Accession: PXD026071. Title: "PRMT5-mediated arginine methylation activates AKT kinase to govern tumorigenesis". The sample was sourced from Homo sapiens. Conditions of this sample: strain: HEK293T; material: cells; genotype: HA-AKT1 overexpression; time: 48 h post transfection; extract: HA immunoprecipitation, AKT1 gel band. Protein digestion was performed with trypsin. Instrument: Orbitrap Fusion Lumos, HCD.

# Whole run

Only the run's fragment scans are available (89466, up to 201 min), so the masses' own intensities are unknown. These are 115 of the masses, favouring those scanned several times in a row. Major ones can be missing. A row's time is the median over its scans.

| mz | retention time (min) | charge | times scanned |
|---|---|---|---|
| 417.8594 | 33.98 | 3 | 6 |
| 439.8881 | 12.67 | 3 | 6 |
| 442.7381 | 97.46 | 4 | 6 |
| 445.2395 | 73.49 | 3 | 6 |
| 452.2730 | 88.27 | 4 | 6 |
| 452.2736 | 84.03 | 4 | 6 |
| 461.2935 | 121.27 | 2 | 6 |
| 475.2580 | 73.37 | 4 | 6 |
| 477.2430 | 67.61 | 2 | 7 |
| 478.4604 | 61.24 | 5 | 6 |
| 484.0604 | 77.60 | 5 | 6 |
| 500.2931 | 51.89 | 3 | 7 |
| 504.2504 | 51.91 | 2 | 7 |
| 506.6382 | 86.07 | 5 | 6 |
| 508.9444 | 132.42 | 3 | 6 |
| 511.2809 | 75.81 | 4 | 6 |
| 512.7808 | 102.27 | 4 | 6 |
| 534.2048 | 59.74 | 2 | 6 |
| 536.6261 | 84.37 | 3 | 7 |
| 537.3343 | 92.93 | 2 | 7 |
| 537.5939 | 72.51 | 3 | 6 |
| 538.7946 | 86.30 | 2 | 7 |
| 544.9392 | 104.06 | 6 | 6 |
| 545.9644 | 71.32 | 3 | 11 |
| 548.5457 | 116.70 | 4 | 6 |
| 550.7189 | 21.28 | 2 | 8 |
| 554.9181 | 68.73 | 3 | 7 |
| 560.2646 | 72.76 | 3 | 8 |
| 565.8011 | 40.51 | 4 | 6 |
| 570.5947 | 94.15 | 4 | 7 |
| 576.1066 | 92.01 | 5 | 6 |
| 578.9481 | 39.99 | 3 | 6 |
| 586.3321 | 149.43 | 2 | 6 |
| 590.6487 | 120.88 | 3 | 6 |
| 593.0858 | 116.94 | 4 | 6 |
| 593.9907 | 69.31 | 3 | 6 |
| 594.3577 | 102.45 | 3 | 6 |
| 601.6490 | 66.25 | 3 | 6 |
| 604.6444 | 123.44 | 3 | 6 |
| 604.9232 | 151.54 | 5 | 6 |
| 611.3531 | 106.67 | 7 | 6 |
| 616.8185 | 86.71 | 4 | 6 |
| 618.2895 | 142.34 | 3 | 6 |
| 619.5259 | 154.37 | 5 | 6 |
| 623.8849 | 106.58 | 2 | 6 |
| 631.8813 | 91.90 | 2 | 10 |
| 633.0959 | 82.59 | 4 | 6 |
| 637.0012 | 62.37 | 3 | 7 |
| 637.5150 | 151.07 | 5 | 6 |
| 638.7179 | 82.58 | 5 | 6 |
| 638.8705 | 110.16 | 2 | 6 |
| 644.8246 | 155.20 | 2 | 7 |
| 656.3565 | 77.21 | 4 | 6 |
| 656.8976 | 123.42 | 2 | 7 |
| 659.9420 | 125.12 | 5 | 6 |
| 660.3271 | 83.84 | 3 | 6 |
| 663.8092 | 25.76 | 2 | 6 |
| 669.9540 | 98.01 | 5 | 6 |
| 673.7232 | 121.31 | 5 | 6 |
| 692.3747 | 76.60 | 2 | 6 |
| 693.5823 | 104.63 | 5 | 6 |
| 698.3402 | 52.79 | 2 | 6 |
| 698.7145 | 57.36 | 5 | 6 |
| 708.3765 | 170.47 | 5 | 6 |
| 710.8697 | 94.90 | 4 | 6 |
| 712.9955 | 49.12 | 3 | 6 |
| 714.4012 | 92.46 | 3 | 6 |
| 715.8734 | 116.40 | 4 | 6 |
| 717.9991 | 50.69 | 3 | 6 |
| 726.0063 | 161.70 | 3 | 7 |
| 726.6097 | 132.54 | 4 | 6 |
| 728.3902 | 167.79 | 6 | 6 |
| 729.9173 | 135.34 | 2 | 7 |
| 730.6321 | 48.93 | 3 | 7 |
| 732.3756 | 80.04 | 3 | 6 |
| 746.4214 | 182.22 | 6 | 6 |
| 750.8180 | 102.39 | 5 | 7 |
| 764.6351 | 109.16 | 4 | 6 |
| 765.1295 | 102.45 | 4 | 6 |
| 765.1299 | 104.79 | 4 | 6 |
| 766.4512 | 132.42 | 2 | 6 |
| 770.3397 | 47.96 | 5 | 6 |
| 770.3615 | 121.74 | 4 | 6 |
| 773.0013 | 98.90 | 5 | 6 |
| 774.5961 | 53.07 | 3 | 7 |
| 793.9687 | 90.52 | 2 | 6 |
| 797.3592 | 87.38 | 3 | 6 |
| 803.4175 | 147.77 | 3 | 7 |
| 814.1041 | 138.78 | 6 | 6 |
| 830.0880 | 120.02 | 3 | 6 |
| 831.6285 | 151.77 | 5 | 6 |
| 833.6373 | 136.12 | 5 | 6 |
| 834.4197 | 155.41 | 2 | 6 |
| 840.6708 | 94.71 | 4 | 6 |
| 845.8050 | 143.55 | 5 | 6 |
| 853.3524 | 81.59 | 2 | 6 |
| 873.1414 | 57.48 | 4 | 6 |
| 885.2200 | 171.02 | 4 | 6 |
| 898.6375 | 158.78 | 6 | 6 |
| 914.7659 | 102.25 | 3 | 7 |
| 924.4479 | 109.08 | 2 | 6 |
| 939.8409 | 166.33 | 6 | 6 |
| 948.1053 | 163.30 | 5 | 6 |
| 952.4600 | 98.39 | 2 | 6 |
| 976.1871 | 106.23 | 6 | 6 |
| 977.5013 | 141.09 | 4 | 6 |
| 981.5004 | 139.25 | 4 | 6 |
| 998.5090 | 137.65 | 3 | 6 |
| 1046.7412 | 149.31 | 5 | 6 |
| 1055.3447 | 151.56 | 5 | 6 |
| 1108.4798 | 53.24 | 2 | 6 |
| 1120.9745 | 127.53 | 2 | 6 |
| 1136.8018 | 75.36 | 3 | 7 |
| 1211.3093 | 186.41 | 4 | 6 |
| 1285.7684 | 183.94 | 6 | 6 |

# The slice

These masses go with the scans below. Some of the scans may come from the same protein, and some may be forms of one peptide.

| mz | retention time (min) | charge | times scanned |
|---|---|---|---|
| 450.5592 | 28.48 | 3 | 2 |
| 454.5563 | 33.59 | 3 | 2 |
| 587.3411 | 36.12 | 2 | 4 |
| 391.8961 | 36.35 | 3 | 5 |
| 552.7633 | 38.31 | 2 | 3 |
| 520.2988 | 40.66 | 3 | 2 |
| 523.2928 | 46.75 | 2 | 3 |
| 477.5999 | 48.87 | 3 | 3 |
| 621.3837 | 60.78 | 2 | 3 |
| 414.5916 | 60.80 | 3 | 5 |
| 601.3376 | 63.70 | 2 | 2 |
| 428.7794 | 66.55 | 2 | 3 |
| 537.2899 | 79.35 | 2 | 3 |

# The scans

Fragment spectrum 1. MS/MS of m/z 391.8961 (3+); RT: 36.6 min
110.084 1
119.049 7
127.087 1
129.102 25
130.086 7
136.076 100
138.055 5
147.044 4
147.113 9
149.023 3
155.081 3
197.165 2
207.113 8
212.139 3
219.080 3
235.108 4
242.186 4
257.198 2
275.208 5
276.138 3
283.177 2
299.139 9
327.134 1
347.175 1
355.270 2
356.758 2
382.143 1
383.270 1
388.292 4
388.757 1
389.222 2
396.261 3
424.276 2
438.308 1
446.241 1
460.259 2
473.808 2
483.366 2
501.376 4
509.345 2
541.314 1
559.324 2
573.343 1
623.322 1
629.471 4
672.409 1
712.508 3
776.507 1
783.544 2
Leading candidate: YYAM(ox)KILKK 99%
From: RAC-alpha serine/threonine-protein kinase (AKT1, P31749) (or a close relative)
Labelled peaks: 147.113 -> y1+; 275.208 -> y2+; 388.292 -> y3+; 501.376 -> y4+; 629.471 -> y5+; 776.507 -> y6+; 388.757 -> y6++; 424.276 -> y7++; 327.134 -> b2+; 129.102 -> y1-H2O+; 130.086 -> y1-NH3+; 257.198 -> y2-H2O+; 483.366 -> y4-H2O+; 712.508 -> y6-CH4SO+; 356.758 -> y6-CH4SO++; 783.544 -> y7-CH4SO+; 299.139 -> a2+; 207.113 -> int. YA-CO; 219.080 -> int. AM(ox); 235.108 -> int. YA; 242.186 -> int. KI; 276.138 -> int. M(ox)K; 347.175 -> int. AM(ox)K; 355.270 -> int. KIL; 382.143 -> int. YAM(ox); 389.222 -> int. M(ox)KI; 460.259 -> int. AM(ox)KI; 136.076 -> imm. Y

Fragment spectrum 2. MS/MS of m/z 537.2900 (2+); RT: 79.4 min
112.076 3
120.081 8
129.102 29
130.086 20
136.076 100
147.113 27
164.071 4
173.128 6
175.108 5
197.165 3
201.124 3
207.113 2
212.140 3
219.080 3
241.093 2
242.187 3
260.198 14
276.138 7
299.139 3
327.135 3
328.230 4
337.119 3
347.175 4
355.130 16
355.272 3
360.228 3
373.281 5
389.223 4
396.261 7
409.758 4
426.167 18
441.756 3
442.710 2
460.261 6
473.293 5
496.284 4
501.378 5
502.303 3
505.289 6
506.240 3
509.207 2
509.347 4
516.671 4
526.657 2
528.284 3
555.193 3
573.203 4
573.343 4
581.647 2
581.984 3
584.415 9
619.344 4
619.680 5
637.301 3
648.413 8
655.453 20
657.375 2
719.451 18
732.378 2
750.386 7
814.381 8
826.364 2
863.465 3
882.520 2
Leading candidate: (fo)-YYAM(ox)KILK 90%
From: RAC-alpha serine/threonine-protein kinase (AKT1, P31749) (or a close relative)
Labelled peaks: 147.113 -> y1+; 260.198 -> y2+; 373.281 -> y3+; 501.378 -> y4+; 648.413 -> y5+; 719.451 -> y6+; 360.228 -> y6++; 882.520 -> y7+; 355.130 -> b2+; 426.167 -> b3+; 573.203 -> b4+; 814.381 -> b6+; 129.102 -> y1-H2O+; 130.086 -> y1-NH3+; 242.187 -> y2-H2O+; 355.272 -> y3-H2O+; 584.415 -> y5-CH4SO+; 655.453 -> y6-CH4SO+; 328.230 -> y6-CH4SO++; 337.119 -> b2-H2O+; 509.207 -> b4-CH4SO+; 555.193 -> b4-H2O+; 637.301 -> b5-CH4SO+; 750.386 -> b6-CH4SO+; 863.465 -> b7-CH4SO+; 164.071 -> a1+; 327.135 -> a2+; 505.289 -> p-CH4SO++; 528.284 -> p-H2O++; 219.080 -> int. AM(ox); 276.138 -> int. M(ox)K; 347.175 -> int. AM(ox)K; 389.223 -> int. M(ox)KI; 460.261 -> int. AM(ox)KI; 502.303 -> int. M(ox)KIL; 136.076 -> imm. Y

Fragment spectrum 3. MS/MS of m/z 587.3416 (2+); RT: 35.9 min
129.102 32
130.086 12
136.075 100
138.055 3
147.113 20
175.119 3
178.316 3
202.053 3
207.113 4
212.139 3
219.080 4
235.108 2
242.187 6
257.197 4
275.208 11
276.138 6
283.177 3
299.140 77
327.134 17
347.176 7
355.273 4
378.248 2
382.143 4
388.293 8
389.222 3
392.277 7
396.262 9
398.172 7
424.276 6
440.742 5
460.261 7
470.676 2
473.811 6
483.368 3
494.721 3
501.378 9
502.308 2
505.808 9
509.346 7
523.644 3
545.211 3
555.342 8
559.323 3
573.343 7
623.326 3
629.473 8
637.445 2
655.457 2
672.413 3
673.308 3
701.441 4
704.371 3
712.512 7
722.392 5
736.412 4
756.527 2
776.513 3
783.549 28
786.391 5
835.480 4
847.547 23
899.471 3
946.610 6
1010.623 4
The same neutral mass as scan 1, at another charge. The peaks in common include scan 1's b2+, y1+, y2+, y3+, y4+, y5+, y6+ and y7++.
Leading candidate: YYAM(ox)KILKK 99%
From: RAC-alpha serine/threonine-protein kinase (AKT1, P31749) (or a close relative)
Labelled peaks: 147.113 -> y1+; 275.208 -> y2+; 388.293 -> y3+; 501.378 -> y4+; 629.473 -> y5+; 776.513 -> y6+; 847.547 -> y7+; 424.276 -> y7++; 1010.623 -> y8+; 505.808 -> y8++; 327.134 -> b2+; 398.172 -> b3+; 545.211 -> b4+; 673.308 -> b5+; 786.391 -> b6+; 899.471 -> b7+; 129.102 -> y1-H2O+; 130.086 -> y1-NH3+; 257.197 -> y2-H2O+; 483.368 -> y4-H2O+; 712.512 -> y6-CH4SO+; 783.549 -> y7-CH4SO+; 392.277 -> y7-CH4SO++; 946.610 -> y8-CH4SO+; 473.811 -> y8-CH4SO++; 722.392 -> b6-CH4SO+; 835.480 -> b7-CH4SO+; 299.140 -> a2+; 555.342 -> p-CH4SO++; 207.113 -> int. YA-CO; 219.080 -> int. AM(ox); 235.108 -> int. YA; 242.187 -> int. KI; 276.138 -> int. M(ox)K; 347.176 -> int. AM(ox)K; 355.273 -> int. KIL; 382.143 -> int. YAM(ox); 389.222 -> int. M(ox)KI; 460.261 -> int. AM(ox)KI; 502.308 -> int. M(ox)KIL; 136.075 -> imm. Y

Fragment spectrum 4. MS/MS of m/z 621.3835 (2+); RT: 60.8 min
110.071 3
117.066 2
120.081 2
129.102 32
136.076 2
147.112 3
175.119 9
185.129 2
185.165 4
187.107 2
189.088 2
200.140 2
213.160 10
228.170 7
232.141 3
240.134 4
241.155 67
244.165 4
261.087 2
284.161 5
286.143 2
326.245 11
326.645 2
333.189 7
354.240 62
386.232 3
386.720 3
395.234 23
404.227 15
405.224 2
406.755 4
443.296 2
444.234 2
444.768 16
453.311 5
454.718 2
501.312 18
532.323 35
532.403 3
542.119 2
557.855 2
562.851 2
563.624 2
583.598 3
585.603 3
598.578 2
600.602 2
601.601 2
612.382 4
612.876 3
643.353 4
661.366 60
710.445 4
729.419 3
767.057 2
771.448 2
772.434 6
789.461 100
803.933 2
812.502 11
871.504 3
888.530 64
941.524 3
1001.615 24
Leading candidate: (fo)-VILVKEKATGR 90%
From: RAC-alpha serine/threonine-protein kinase (AKT1, P31749)
Labelled peaks: 175.119 -> y1+; 232.141 -> y2+; 333.189 -> y3+; 404.227 -> y4+; 532.323 -> y5+; 661.366 -> y6+; 789.461 -> y7+; 395.234 -> y7++; 888.530 -> y8+; 444.768 -> y8++; 1001.615 -> y9+; 501.312 -> y9++; 557.855 -> y10++; 241.155 -> b2+; 354.240 -> b3+; 453.311 -> b4+; 710.445 -> b6+; 643.353 -> y6-H2O+; 771.448 -> y7-H2O+; 772.434 -> y7-NH3+; 386.232 -> y7-H2O++; 386.720 -> y7-NH3++; 871.504 -> y8-NH3+; 213.160 -> a2+; 326.245 -> a3+; 612.382 -> p-H2O++; 612.876 -> p-NH3++; 200.140 -> int. KA; 228.170 -> int. VK

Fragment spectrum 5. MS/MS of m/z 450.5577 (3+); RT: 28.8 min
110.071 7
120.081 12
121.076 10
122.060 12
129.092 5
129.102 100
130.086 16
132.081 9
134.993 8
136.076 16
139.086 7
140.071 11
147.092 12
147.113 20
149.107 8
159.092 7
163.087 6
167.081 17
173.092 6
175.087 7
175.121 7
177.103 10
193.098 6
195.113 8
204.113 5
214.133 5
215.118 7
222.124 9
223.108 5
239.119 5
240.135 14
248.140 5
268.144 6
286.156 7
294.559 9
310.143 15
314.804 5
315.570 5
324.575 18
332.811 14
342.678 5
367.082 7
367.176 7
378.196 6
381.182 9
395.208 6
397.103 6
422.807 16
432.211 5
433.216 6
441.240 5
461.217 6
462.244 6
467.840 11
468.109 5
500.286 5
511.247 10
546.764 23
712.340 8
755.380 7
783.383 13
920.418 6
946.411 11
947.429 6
Leading candidate: EKATGRYYAM(diox)K 90%
From: RAC-alpha serine/threonine-protein kinase (AKT1, P31749) (or a close relative)
Labelled peaks: 147.113 -> y1+; 310.143 -> y2+; 381.182 -> y3+; 432.211 -> y6++; 920.418 -> y7+; 511.247 -> y8++; 546.764 -> y9++; 129.102 -> y1-H2O+; 130.086 -> y1-NH3+; 240.135 -> b2-H2O+; 136.076 -> imm. Y

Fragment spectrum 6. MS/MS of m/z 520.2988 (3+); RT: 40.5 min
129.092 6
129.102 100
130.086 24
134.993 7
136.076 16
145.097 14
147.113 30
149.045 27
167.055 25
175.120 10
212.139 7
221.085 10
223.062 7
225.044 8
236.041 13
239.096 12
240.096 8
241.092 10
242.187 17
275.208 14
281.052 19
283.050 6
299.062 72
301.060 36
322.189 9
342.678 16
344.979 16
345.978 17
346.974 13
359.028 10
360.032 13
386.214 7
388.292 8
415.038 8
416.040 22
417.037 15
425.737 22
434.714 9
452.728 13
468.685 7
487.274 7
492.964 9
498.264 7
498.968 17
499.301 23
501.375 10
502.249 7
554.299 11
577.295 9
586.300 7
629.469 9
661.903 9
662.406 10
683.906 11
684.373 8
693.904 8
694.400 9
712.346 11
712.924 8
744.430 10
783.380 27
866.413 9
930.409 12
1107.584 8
Against scan 3, the neutral mass is about 385.21 Da heavier. Recurring here: scan 3's y1+, y2+, y3+, y4+ and y5+. Moved by the same mass: that scan's b2+ to 712.346 (b6+ here), b3+ to 783.380 (b7+ here), b4+ to 930.409 (b8+ here).
Leading candidate: ATGRYYAM(ox)KILKK 99%
From: RAC-alpha serine/threonine-protein kinase (AKT1, P31749)
Labelled peaks: 147.113 -> y1+; 275.208 -> y2+; 388.292 -> y3+; 501.375 -> y4+; 629.469 -> y5+; 693.904 -> y11++; 744.430 -> y12++; 386.214 -> b4+; 712.346 -> b6+; 783.380 -> b7+; 930.409 -> b8+; 586.300 -> b10++; 129.102 -> y1-H2O+; 130.086 -> y1-NH3+; 661.903 -> y11-CH4SO++; 866.413 -> b8-CH4SO+; 577.295 -> b10-H2O++; 145.097 -> a2+; 498.968 -> p-CH4SO+++; 136.076 -> imm. Y; 499.301 -> p-CH4SO+++ isotope; 662.406 -> y11-CH4SO++ isotope; 694.400 -> y11++ isotope

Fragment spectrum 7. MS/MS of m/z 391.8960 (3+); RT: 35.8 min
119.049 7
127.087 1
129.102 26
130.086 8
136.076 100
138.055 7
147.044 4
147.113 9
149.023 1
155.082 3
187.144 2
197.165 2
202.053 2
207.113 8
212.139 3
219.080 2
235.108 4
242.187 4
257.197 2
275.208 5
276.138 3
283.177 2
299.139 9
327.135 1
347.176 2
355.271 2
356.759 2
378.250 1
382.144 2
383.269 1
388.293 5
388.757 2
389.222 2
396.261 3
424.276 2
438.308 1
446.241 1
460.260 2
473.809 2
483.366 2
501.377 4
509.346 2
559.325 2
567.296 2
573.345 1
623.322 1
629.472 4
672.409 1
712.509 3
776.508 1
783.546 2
The same precursor as scan 1. Shared peaks include scan 1's y1+, y2+, y3+, y4+, y5+, y6+, y6++ and y7++.
Leading candidate: YYAM(ox)KILKK 99%
From: RAC-alpha serine/threonine-protein kinase (AKT1, P31749) (or a close relative)
Labelled peaks: 147.113 -> y1+; 275.208 -> y2+; 388.293 -> y3+; 501.377 -> y4+; 629.472 -> y5+; 776.508 -> y6+; 388.757 -> y6++; 424.276 -> y7++; 327.135 -> b2+; 129.102 -> y1-H2O+; 130.086 -> y1-NH3+; 257.197 -> y2-H2O+; 483.366 -> y4-H2O+; 712.509 -> y6-CH4SO+; 356.759 -> y6-CH4SO++; 783.546 -> y7-CH4SO+; 299.139 -> a2+; 207.113 -> int. YA-CO; 219.080 -> int. AM(ox); 235.108 -> int. YA; 242.187 -> int. KI; 276.138 -> int. M(ox)K; 347.176 -> int. AM(ox)K; 355.271 -> int. KIL; 382.144 -> int. YAM(ox); 389.222 -> int. M(ox)KI; 460.260 -> int. AM(ox)KI; 136.076 -> imm. Y

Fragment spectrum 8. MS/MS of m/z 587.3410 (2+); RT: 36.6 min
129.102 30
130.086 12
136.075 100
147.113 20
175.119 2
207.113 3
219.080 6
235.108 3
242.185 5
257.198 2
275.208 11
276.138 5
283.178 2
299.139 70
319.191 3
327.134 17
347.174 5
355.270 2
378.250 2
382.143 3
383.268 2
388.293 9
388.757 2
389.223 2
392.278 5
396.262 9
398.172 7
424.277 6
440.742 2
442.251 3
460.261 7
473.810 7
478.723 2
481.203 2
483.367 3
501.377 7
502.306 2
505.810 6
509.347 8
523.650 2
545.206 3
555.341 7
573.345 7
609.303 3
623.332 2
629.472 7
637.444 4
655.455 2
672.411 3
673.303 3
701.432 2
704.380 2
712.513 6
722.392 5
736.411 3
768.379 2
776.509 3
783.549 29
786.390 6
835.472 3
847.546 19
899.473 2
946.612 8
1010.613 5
Same neutral mass as scan 1, in a different charge state and at about the same time. Recurring here: that scan's y1+, y2+, y3+, y4+, y5+, y6+, y6++ and y7++.
Leading candidate: YYAM(ox)KILKK 99%
From: RAC-alpha serine/threonine-protein kinase (AKT1, P31749) (or a close relative)
Labelled peaks: 147.113 -> y1+; 275.208 -> y2+; 388.293 -> y3+; 501.377 -> y4+; 629.472 -> y5+; 776.509 -> y6+; 388.757 -> y6++; 847.546 -> y7+; 424.277 -> y7++; 1010.613 -> y8+; 505.810 -> y8++; 327.134 -> b2+; 398.172 -> b3+; 545.206 -> b4+; 673.303 -> b5+; 786.390 -> b6+; 899.473 -> b7+; 129.102 -> y1-H2O+; 130.086 -> y1-NH3+; 257.198 -> y2-H2O+; 483.367 -> y4-H2O+; 712.513 -> y6-CH4SO+; 783.549 -> y7-CH4SO+; 392.278 -> y7-CH4SO++; 946.612 -> y8-CH4SO+; 473.810 -> y8-CH4SO++; 609.303 -> b5-CH4SO+; 722.392 -> b6-CH4SO+; 768.379 -> b6-H2O+; 835.472 -> b7-CH4SO+; 299.139 -> a2+; 555.341 -> p-CH4SO++; 207.113 -> int. YA-CO; 219.080 -> int. AM(ox); 235.108 -> int. YA; 242.185 -> int. KI; 276.138 -> int. M(ox)K; 347.174 -> int. AM(ox)K; 355.270 -> int. KIL; 382.143 -> int. YAM(ox); 389.223 -> int. M(ox)KI; 460.261 -> int. AM(ox)KI; 502.306 -> int. M(ox)KIL; 136.075 -> imm. Y

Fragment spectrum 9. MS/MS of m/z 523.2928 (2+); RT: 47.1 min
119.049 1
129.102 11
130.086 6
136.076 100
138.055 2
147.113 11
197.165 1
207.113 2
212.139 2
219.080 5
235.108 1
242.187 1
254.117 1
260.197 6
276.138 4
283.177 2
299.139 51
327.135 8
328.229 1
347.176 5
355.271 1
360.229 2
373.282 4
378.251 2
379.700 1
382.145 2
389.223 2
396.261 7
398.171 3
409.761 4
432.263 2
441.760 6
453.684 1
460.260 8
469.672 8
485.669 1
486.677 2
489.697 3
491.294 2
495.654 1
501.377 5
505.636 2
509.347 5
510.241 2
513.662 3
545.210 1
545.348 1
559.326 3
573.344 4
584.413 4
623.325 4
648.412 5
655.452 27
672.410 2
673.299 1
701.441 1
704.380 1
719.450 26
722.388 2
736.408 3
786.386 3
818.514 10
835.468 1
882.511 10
Against scan 2, the neutral mass is about 27.99 Da lighter. Recurring here: that scan's y1+, y2+, y3+, y4+, y5+, y6+, y6++ and y7+. Shifted by that mass: that scan's b2+ to 327.135, b3+ to 398.171, b4+ to 545.210, b6+ to 786.386.
Leading candidate: YYAM(ox)KILK 99%
From: RAC-alpha serine/threonine-protein kinase (AKT1, P31749) (or a close relative)
Labelled peaks: 147.113 -> y1+; 260.197 -> y2+; 373.282 -> y3+; 501.377 -> y4+; 648.412 -> y5+; 719.450 -> y6+; 360.229 -> y6++; 882.511 -> y7+; 441.760 -> y7++; 327.135 -> b2+; 398.171 -> b3+; 545.210 -> b4+; 673.299 -> b5+; 786.386 -> b6+; 129.102 -> y1-H2O+; 130.086 -> y1-NH3+; 242.187 -> y2-H2O+; 355.271 -> y3-H2O+; 584.413 -> y5-CH4SO+; 655.452 -> y6-CH4SO+; 328.229 -> y6-CH4SO++; 818.514 -> y7-CH4SO+; 409.761 -> y7-CH4SO++; 722.388 -> b6-CH4SO+; 835.468 -> b7-CH4SO+; 299.139 -> a2+; 491.294 -> p-CH4SO++; 207.113 -> int. YA-CO; 219.080 -> int. AM(ox); 235.108 -> int. YA; 276.138 -> int. M(ox)K; 347.176 -> int. AM(ox)K; 382.145 -> int. YAM(ox); 389.223 -> int. M(ox)KI; 460.260 -> int. AM(ox)KI; 510.241 -> int. YAM(ox)K; 136.076 -> imm. Y

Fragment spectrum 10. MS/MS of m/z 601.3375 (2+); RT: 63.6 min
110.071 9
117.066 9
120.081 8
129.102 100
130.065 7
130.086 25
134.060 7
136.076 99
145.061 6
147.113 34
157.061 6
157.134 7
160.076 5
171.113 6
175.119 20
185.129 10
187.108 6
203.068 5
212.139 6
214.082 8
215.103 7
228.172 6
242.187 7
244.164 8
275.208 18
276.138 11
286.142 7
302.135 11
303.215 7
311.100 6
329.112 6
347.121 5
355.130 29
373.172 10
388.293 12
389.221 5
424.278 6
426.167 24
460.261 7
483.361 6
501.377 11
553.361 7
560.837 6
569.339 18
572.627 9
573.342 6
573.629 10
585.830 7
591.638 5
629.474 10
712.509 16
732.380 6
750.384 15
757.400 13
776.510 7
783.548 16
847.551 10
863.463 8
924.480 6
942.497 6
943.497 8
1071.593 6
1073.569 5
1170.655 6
Relative to scan 3, the neutral mass is about 27.99 Da heavier. Shared peaks include scan 3's y1+, y2+, y3+, y4+, y5+, y6+, y7+ and y7++. Shifted by that mass: that scan's b2+ to 355.130, b3+ to 426.167.
Leading candidate: (fo)-YYAM(ox)KILKK 90%
From: RAC-alpha serine/threonine-protein kinase (AKT1, P31749) (or a close relative)
Labelled peaks: 147.113 -> y1+; 275.208 -> y2+; 388.293 -> y3+; 501.377 -> y4+; 629.474 -> y5+; 776.510 -> y6+; 847.551 -> y7+; 424.278 -> y7++; 355.130 -> b2+; 426.167 -> b3+; 129.102 -> y1-H2O+; 130.086 -> y1-NH3+; 712.509 -> y6-CH4SO+; 783.548 -> y7-CH4SO+; 750.384 -> b6-CH4SO+; 569.339 -> p-CH4SO++; 389.221 -> int. M(ox)KI; 460.261 -> int. AM(ox)KI; 136.076 -> imm. Y

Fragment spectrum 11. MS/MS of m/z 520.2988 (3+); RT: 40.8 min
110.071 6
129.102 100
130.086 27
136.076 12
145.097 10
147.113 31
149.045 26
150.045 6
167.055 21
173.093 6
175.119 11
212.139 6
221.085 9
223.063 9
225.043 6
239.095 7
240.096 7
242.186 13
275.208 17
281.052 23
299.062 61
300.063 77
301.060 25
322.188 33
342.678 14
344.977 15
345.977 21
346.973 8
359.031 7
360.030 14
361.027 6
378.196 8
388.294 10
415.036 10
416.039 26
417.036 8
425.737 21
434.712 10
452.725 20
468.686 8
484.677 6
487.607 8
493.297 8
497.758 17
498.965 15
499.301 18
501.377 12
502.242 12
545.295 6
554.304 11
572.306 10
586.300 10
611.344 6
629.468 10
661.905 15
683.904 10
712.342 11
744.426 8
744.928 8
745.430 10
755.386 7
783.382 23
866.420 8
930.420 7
The same precursor as scan 6 and at about the same time. Recurring here: scan 6's b8+, b10++, y1+, y2+, y3+, y4+, y5+ and y12++.
Leading candidate: ATGRYYAM(ox)KILKK 99%
From: RAC-alpha serine/threonine-protein kinase (AKT1, P31749)
Labelled peaks: 147.113 -> y1+; 275.208 -> y2+; 388.294 -> y3+; 501.377 -> y4+; 629.468 -> y5+; 744.426 -> y12++; 173.093 -> b2+; 712.342 -> b6+; 783.382 -> b7+; 930.420 -> b8+; 586.300 -> b10++; 129.102 -> y1-H2O+; 130.086 -> y1-NH3+; 866.420 -> b8-CH4SO+; 145.097 -> a2+; 755.386 -> a7+; 498.965 -> p-CH4SO+++; 136.076 -> imm. Y; 499.301 -> p-CH4SO+++ isotope; 744.928 -> y12++ isotope; 745.430 -> y12++ 2nd isotope

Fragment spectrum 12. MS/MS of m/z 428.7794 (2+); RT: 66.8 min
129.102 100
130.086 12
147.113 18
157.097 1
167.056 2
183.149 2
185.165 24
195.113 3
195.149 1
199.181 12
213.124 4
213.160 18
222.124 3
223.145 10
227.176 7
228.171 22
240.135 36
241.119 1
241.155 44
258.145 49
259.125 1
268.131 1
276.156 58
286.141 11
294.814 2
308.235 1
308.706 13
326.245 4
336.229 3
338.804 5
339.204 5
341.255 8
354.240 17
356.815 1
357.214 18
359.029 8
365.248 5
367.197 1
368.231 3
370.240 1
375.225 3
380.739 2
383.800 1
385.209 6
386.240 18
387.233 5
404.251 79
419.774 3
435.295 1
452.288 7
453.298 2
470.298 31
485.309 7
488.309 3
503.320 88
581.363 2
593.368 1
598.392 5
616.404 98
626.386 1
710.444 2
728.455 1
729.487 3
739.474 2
Compared with scan 4, this peptide measures about 385.21 Da lighter. Recurring here: that scan's b2+, b3+ and b6+. Moved by the same mass: scan 4's y5+ to 147.113 (y1+ here), y6+ to 276.156 (y2+ here), y7+ to 404.251 (y3+ here), y8+ to 503.320 (y4+ here), y9+ to 616.404 (y5+ here).
Leading candidate: (fo)-VILVKEK 85%
From: RAC-alpha serine/threonine-protein kinase (AKT1, P31749)
Labelled peaks: 147.113 -> y1+; 276.156 -> y2+; 404.251 -> y3+; 503.320 -> y4+; 616.404 -> y5+; 308.706 -> y5++; 729.487 -> y6+; 365.248 -> y6++; 241.155 -> b2+; 354.240 -> b3+; 710.444 -> b6+; 129.102 -> y1-H2O+; 130.086 -> y1-NH3+; 258.145 -> y2-H2O+; 386.240 -> y3-H2O+; 485.309 -> y4-H2O+; 598.392 -> y5-H2O+; 223.145 -> b2-H2O+; 336.229 -> b3-H2O+; 435.295 -> b4-H2O+; 213.160 -> a2+; 326.245 -> a3+; 419.774 -> p-H2O++; 199.181 -> int. IL-CO; 227.176 -> int. IL; 228.171 -> int. VK; 339.204 -> int. VKE-H2O; 341.255 -> int. LVK; 357.214 -> int. VKE; 470.298 -> int. LVKE

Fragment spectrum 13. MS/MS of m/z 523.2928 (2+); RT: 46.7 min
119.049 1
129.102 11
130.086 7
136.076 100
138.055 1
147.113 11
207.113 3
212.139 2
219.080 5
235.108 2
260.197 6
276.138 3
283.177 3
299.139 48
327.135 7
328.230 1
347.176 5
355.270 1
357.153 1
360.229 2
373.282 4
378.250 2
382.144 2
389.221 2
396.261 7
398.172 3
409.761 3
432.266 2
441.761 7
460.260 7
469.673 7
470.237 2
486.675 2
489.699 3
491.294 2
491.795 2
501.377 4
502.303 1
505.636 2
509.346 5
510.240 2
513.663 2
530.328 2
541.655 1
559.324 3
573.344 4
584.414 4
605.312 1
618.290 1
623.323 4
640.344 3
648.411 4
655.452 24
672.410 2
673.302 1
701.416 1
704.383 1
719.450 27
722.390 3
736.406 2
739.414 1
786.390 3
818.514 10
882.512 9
The same precursor as scan 9 and at about the same time. Shared peaks include scan 9's y2+, y3+, y4+, y5+, y6+, y6++, y7+ and y7++.
Leading candidate: YYAM(ox)KILK 99%
From: RAC-alpha serine/threonine-protein kinase (AKT1, P31749) (or a close relative)
Labelled peaks: 147.113 -> y1+; 260.197 -> y2+; 373.282 -> y3+; 501.377 -> y4+; 648.411 -> y5+; 719.450 -> y6+; 360.229 -> y6++; 882.512 -> y7+; 441.761 -> y7++; 327.135 -> b2+; 398.172 -> b3+; 673.302 -> b5+; 786.390 -> b6+; 129.102 -> y1-H2O+; 130.086 -> y1-NH3+; 355.270 -> y3-H2O+; 584.414 -> y5-CH4SO+; 655.452 -> y6-CH4SO+; 328.230 -> y6-CH4SO++; 818.514 -> y7-CH4SO+; 409.761 -> y7-CH4SO++; 722.390 -> b6-CH4SO+; 299.139 -> a2+; 491.294 -> p-CH4SO++; 207.113 -> int. YA-CO; 219.080 -> int. AM(ox); 235.108 -> int. YA; 276.138 -> int. M(ox)K; 347.176 -> int. AM(ox)K; 382.144 -> int. YAM(ox); 389.221 -> int. M(ox)KI; 460.260 -> int. AM(ox)KI; 502.303 -> int. M(ox)KIL; 510.240 -> int. YAM(ox)K; 136.076 -> imm. Y; 491.795 -> p-CH4SO++ isotope

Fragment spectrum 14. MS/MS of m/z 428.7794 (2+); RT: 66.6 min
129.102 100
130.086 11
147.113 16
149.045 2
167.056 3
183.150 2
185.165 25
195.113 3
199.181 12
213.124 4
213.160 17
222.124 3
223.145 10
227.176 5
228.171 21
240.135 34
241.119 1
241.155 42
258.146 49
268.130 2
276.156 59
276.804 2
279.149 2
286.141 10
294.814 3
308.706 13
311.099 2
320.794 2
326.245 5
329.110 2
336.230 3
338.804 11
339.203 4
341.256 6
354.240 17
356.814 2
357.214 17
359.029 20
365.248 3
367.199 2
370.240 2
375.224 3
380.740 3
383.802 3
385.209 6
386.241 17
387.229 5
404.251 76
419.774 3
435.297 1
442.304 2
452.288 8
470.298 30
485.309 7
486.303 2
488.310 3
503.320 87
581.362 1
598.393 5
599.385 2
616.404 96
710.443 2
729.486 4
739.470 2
Same precursor as scan 12 and at about the same time. The peaks in common include that scan's y1+, y2+, y3+, y4+, y5+, y5++, y6+ and y6++.
Leading candidate: (fo)-VILVKEK 85%
From: RAC-alpha serine/threonine-protein kinase (AKT1, P31749)
Labelled peaks: 147.113 -> y1+; 276.156 -> y2+; 404.251 -> y3+; 503.320 -> y4+; 616.404 -> y5+; 308.706 -> y5++; 729.486 -> y6+; 365.248 -> y6++; 241.155 -> b2+; 354.240 -> b3+; 710.443 -> b6+; 129.102 -> y1-H2O+; 130.086 -> y1-NH3+; 258.146 -> y2-H2O+; 386.241 -> y3-H2O+; 387.229 -> y3-NH3+; 485.309 -> y4-H2O+; 598.393 -> y5-H2O+; 223.145 -> b2-H2O+; 336.230 -> b3-H2O+; 435.297 -> b4-H2O+; 213.160 -> a2+; 326.245 -> a3+; 419.774 -> p-H2O++; 199.181 -> int. IL-CO; 227.176 -> int. IL; 228.171 -> int. VK; 339.203 -> int. VKE-H2O; 341.256 -> int. LVK; 357.214 -> int. VKE; 470.298 -> int. LVKE

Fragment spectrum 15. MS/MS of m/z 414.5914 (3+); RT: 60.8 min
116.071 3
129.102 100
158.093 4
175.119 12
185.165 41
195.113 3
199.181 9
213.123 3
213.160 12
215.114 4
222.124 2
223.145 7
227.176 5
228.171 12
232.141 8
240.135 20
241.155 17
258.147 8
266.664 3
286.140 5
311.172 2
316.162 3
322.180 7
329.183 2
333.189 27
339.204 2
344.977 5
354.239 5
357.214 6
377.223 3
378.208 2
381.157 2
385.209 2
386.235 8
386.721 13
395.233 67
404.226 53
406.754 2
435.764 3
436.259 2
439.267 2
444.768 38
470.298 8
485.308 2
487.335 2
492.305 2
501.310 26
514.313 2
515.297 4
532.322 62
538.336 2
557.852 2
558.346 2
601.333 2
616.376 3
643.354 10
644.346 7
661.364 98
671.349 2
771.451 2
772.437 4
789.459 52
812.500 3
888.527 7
The same neutral mass as scan 4, at another charge and at about the same time. The peaks in common include scan 4's y5+, y6+, y7+, y7++, y8+, y8++, y9++ and y10++.
Leading candidate: (fo)-VILVKEKATGR 90%
From: RAC-alpha serine/threonine-protein kinase (AKT1, P31749)
Labelled peaks: 175.119 -> y1+; 232.141 -> y2+; 333.189 -> y3+; 404.226 -> y4+; 532.322 -> y5+; 266.664 -> y5++; 661.364 -> y6+; 789.459 -> y7+; 395.233 -> y7++; 888.527 -> y8+; 444.768 -> y8++; 501.310 -> y9++; 557.852 -> y10++; 241.155 -> b2+; 354.239 -> b3+; 158.093 -> y1-NH3+; 215.114 -> y2-NH3+; 316.162 -> y3-NH3+; 514.313 -> y5-H2O+; 515.297 -> y5-NH3+; 643.354 -> y6-H2O+; 322.180 -> y6-H2O++; 771.451 -> y7-H2O+; 772.437 -> y7-NH3+; 386.721 -> y7-NH3++; 435.764 -> y8-H2O++; 436.259 -> y8-NH3++; 492.305 -> y9-H2O++; 223.145 -> b2-H2O+; 213.160 -> a2+; 199.181 -> int. IL-CO; 227.176 -> int. IL; 228.171 -> int. VK; 240.135 -> int. KE-H2O; 258.147 -> int. KE; 311.172 -> int. EKA-H2O; 329.183 -> int. EKA; 339.204 -> int. VKE-H2O; 357.214 -> int. VKE; 470.298 -> int. LVKE; 485.308 -> int. VKEK

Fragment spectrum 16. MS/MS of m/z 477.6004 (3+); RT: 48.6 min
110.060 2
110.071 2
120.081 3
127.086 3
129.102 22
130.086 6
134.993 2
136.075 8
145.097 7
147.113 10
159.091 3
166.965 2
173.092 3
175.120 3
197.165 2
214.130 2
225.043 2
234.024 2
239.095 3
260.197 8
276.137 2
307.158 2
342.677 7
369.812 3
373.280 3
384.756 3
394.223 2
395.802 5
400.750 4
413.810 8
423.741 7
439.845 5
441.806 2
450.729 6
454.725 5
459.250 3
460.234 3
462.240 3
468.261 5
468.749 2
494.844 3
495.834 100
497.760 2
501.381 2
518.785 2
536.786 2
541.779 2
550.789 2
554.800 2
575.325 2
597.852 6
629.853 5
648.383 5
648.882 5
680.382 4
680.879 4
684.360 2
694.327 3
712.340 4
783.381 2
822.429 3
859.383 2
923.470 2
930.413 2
Against scan 6, the neutral mass is about 128.10 Da lighter. Recurring here: that scan's b6+, b7+, b8+ and y1+. Shifted by that mass, divided by the ion's charge: that scan's y3+ to 260.197 (y2+ here), y4+ to 373.280 (y3+ here), y11++ to 629.853 (y10++ here), y12++ to 680.382 (y11++ here).
Leading candidate: ATGRYYAM(ox)KILK 99%
From: RAC-alpha serine/threonine-protein kinase (AKT1, P31749)
Labelled peaks: 147.113 -> y1+; 260.197 -> y2+; 373.280 -> y3+; 629.853 -> y10++; 680.382 -> y11++; 173.092 -> b2+; 712.340 -> b6+; 783.381 -> b7+; 930.413 -> b8+; 129.102 -> y1-H2O+; 130.086 -> y1-NH3+; 597.852 -> y10-CH4SO++; 694.327 -> b6-H2O+; 145.097 -> a2+; 136.075 -> imm. Y; 680.879 -> y11++ isotope

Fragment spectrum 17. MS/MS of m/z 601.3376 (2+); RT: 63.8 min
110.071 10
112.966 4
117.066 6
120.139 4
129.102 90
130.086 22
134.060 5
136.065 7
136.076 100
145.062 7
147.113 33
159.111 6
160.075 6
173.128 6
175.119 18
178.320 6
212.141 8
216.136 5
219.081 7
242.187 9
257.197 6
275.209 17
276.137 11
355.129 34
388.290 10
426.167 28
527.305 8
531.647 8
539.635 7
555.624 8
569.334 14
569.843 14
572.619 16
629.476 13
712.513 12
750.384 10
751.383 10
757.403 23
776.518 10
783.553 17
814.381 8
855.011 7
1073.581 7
The same precursor as scan 10 and at about the same time. The peaks in common include that scan's b2+, b3+, y1+, y2+, y3+, y5+ and y6+.
Leading candidate: (fo)-YYAM(ox)KILKK 90%
From: RAC-alpha serine/threonine-protein kinase (AKT1, P31749) (or a close relative)
Labelled peaks: 147.113 -> y1+; 275.209 -> y2+; 388.290 -> y3+; 629.476 -> y5+; 776.518 -> y6+; 355.129 -> b2+; 426.167 -> b3+; 814.381 -> b6+; 129.102 -> y1-H2O+; 130.086 -> y1-NH3+; 257.197 -> y2-H2O+; 712.513 -> y6-CH4SO+; 750.384 -> b6-CH4SO+; 569.334 -> p-CH4SO++; 219.081 -> int. AM(ox); 242.187 -> int. KI; 276.137 -> int. M(ox)K; 136.076 -> imm. Y

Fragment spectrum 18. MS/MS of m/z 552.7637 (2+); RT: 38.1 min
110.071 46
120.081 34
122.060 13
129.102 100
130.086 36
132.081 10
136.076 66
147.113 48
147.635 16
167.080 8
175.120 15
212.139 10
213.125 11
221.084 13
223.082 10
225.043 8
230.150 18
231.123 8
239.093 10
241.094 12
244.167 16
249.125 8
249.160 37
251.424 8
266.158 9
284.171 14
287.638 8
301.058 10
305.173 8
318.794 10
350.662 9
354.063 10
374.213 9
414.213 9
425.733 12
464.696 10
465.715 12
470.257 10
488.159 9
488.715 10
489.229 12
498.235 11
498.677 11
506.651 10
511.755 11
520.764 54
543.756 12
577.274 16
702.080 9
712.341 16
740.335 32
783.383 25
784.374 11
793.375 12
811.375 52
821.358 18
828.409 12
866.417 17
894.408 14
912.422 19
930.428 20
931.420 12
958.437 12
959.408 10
Leading candidate: (fo)-ATGRYYAM(ox)K 80%
From: RAC-alpha serine/threonine-protein kinase (AKT1, P31749) (or a close relative), if the peptide is right
Labelled peaks: 147.113 -> y1+; 414.213 -> b4+; 577.274 -> b5+; 740.335 -> b6+; 811.375 -> b7+; 129.102 -> y1-H2O+; 130.086 -> y1-NH3+; 230.150 -> y2-CH4SO+; 894.408 -> b8-CH4SO+; 712.341 -> a6+; 783.383 -> a7+; 520.764 -> p-CH4SO++; 543.756 -> p-H2O++; 136.076 -> imm. Y

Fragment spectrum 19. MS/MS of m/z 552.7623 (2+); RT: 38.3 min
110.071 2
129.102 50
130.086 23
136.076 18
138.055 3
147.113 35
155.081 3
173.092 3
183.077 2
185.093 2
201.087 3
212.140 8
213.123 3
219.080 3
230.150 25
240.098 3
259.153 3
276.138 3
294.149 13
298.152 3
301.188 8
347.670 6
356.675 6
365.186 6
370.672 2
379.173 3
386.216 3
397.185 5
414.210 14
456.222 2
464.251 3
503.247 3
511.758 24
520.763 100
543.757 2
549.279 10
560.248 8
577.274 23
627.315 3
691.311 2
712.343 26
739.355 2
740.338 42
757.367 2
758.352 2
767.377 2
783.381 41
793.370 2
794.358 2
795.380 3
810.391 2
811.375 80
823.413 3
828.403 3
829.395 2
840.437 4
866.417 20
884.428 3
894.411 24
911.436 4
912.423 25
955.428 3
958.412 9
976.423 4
Leading candidate: (fo)-ATGRYYAM(ox)K 90%
From: RAC-alpha serine/threonine-protein kinase (AKT1, P31749) (or a close relative)
Labelled peaks: 147.113 -> y1+; 294.149 -> y2+; 365.186 -> y3+; 691.311 -> y5+; 503.247 -> y8++; 201.087 -> b2+; 414.210 -> b4+; 577.274 -> b5+; 740.338 -> b6+; 370.672 -> b6++; 811.375 -> b7+; 958.412 -> b8+; 129.102 -> y1-H2O+; 130.086 -> y1-NH3+; 230.150 -> y2-CH4SO+; 276.138 -> y2-H2O+; 301.188 -> y3-CH4SO+; 464.251 -> y4-CH4SO+; 627.315 -> y5-CH4SO+; 840.437 -> y7-CH4SO+; 183.077 -> b2-H2O+; 240.098 -> b3-H2O+; 397.185 -> b4-NH3+; 560.248 -> b5-NH3+; 793.370 -> b7-H2O+; 894.411 -> b8-CH4SO+; 173.092 -> a2+; 386.216 -> a4+; 549.279 -> a5+; 712.343 -> a6+; 783.381 -> a7+; 520.763 -> p-CH4SO++; 543.757 -> p-H2O++; 136.076 -> imm. Y

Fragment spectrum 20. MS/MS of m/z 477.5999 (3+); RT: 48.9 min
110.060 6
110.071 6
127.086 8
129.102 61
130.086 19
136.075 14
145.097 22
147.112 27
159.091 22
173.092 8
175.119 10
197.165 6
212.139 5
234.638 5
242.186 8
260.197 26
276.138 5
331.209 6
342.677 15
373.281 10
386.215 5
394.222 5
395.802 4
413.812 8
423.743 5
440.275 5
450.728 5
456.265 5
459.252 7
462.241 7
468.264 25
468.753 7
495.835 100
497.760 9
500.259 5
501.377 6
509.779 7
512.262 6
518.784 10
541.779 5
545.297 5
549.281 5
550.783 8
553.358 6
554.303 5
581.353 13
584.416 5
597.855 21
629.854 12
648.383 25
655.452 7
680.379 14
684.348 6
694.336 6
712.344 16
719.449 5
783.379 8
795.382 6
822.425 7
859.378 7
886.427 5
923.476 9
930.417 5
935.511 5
The same precursor as scan 16 and at about the same time. Shared peaks include that scan's b6+, b7+, b8+, y1+, y2+, y3+, y10++ and y11++.
Leading candidate: ATGRYYAM(ox)KILK 99%
From: RAC-alpha serine/threonine-protein kinase (AKT1, P31749)
Labelled peaks: 147.112 -> y1+; 260.197 -> y2+; 373.281 -> y3+; 501.377 -> y4+; 719.449 -> y6+; 629.854 -> y10++; 680.379 -> y11++; 173.092 -> b2+; 386.215 -> b4+; 549.281 -> b5+; 712.344 -> b6+; 783.379 -> b7+; 930.417 -> b8+; 129.102 -> y1-H2O+; 130.086 -> y1-NH3+; 242.186 -> y2-H2O+; 584.416 -> y5-CH4SO+; 655.452 -> y6-CH4SO+; 597.855 -> y10-CH4SO++; 694.336 -> b6-H2O+; 145.097 -> a2+; 684.348 -> a6+; 456.265 -> p-CH4SO+++; 136.075 -> imm. Y

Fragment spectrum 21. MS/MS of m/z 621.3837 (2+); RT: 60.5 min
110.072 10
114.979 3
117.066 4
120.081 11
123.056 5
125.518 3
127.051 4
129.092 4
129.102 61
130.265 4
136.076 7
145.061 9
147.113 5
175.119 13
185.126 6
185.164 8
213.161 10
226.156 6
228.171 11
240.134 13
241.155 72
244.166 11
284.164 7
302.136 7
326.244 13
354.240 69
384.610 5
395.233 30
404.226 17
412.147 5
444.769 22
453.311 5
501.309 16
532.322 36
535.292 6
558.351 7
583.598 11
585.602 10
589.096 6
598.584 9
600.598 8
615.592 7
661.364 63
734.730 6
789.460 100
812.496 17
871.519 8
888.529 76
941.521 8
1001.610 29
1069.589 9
The same precursor as scan 4 and at about the same time. Shared peaks include scan 4's y5+, y6+, y7+, y7++, y8+, y8++, y9+ and y9++.
Leading candidate: (fo)-VILVKEKATGR 90%
From: RAC-alpha serine/threonine-protein kinase (AKT1, P31749)
Labelled peaks: 175.119 -> y1+; 404.226 -> y4+; 532.322 -> y5+; 661.364 -> y6+; 789.460 -> y7+; 395.233 -> y7++; 888.529 -> y8+; 444.769 -> y8++; 1001.610 -> y9+; 501.309 -> y9++; 241.155 -> b2+; 354.240 -> b3+; 453.311 -> b4+; 213.161 -> a2+; 326.244 -> a3+; 228.171 -> int. VK

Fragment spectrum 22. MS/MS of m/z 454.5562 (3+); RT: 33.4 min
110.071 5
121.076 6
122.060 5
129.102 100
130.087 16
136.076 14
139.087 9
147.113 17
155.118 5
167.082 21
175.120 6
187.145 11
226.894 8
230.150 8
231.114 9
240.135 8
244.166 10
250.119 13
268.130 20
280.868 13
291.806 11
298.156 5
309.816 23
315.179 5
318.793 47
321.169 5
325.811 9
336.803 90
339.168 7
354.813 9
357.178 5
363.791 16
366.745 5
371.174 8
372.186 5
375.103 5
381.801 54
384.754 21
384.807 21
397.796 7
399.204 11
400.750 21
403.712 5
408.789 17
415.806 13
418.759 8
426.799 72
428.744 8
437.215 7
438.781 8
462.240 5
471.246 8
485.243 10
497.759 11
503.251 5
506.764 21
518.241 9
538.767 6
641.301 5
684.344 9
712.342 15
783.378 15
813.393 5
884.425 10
Leading candidate: (fo)-EKATGRYYAM(ox)K 25% / EK(fo)ATGRYYAM(ox)K 10%
Positional isomers that this scan does not fully resolve.
From: RAC-alpha serine/threonine-protein kinase (AKT1, P31749) (or a close relative), if the peptide is right
Labelled peaks (top candidate): 147.113 -> y1+; 503.251 -> y8++; 538.767 -> y9++; 357.178 -> b3+; 129.102 -> y1-H2O+; 130.087 -> y1-NH3+; 230.150 -> y2-CH4SO+; 471.246 -> y8-CH4SO++; 506.764 -> y9-CH4SO++; 268.130 -> b2-H2O+; 339.168 -> b3-H2O+; 136.076 -> imm. Y

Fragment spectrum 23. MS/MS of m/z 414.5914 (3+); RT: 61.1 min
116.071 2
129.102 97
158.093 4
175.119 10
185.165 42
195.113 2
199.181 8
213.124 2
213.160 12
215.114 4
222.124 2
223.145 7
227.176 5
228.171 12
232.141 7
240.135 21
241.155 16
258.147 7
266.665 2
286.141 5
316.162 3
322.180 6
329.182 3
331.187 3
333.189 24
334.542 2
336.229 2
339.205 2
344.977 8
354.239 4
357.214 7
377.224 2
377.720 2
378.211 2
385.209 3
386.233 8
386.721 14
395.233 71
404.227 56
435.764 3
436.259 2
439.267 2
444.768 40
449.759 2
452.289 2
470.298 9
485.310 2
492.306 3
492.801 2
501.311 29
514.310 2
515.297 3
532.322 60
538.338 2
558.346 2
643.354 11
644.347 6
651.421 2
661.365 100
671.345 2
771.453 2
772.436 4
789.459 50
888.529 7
The same precursor as scan 15 and at about the same time. The peaks in common include that scan's y5+, y5++, y6+, y7+, y7++, y8+, y8++ and y9++.
Leading candidate: (fo)-VILVKEKATGR 85%
From: RAC-alpha serine/threonine-protein kinase (AKT1, P31749)
Labelled peaks: 175.119 -> y1+; 232.141 -> y2+; 333.189 -> y3+; 404.227 -> y4+; 532.322 -> y5+; 266.665 -> y5++; 661.365 -> y6+; 331.187 -> y6++; 789.459 -> y7+; 395.233 -> y7++; 888.529 -> y8+; 444.768 -> y8++; 501.311 -> y9++; 334.542 -> y9+++; 241.155 -> b2+; 354.239 -> b3+; 158.093 -> y1-NH3+; 215.114 -> y2-NH3+; 316.162 -> y3-NH3+; 514.310 -> y5-H2O+; 515.297 -> y5-NH3+; 643.354 -> y6-H2O+; 322.180 -> y6-H2O++; 771.453 -> y7-H2O+; 772.436 -> y7-NH3+; 386.721 -> y7-NH3++; 435.764 -> y8-H2O++; 436.259 -> y8-NH3++; 492.306 -> y9-H2O++; 492.801 -> y9-NH3++; 223.145 -> b2-H2O+; 336.229 -> b3-H2O+; 213.160 -> a2+; 199.181 -> int. IL-CO; 227.176 -> int. IL; 228.171 -> int. VK; 240.135 -> int. KE-H2O; 258.147 -> int. KE; 329.182 -> int. EKA; 339.205 -> int. VKE-H2O; 357.214 -> int. VKE; 470.298 -> int. LVKE; 485.310 -> int. VKEK

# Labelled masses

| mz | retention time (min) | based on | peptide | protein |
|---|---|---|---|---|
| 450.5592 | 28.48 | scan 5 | EKATGRYYAM(diox)K | AKT1 (or a close relative) |
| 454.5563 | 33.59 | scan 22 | (fo)-EKATGRYYAM(ox)K (only a guess) | AKT1 (or a close relative), if the peptide is right |
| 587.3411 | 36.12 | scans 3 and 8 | YYAM(ox)KILKK | AKT1 (or a close relative) |
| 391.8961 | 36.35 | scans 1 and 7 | YYAM(ox)KILKK | AKT1 (or a close relative) |
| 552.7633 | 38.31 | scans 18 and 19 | (fo)-ATGRYYAM(ox)K | AKT1 (or a close relative) |
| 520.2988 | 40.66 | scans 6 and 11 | ATGRYYAM(ox)KILKK | AKT1 |
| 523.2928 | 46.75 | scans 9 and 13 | YYAM(ox)KILK | AKT1 (or a close relative) |
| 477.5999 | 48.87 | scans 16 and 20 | ATGRYYAM(ox)KILK | AKT1 |
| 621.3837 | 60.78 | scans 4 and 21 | (fo)-VILVKEKATGR | AKT1 |
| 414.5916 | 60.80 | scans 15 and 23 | (fo)-VILVKEKATGR | AKT1 |
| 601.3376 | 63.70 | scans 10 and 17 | (fo)-YYAM(ox)KILKK | AKT1 (or a close relative) |
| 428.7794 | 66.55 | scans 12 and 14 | (fo)-VILVKEK | AKT1 |
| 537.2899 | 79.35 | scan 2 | (fo)-YYAM(ox)KILK | AKT1 (or a close relative) |

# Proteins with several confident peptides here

- Scans 1, 2, 3, 4, 5, 6, 7, 8, 9, 10, 11, 12, 13, 14, 15, 16, 17, 19, 20, 21 and 23: 8 peptides of RAC-alpha serine/threonine-protein kinase (AKT1, P31749). These scans cover residues 164-183 of its 480 residues. 4 of the peptides could also come from a close relative. Scans 18 and 22 may belong here too.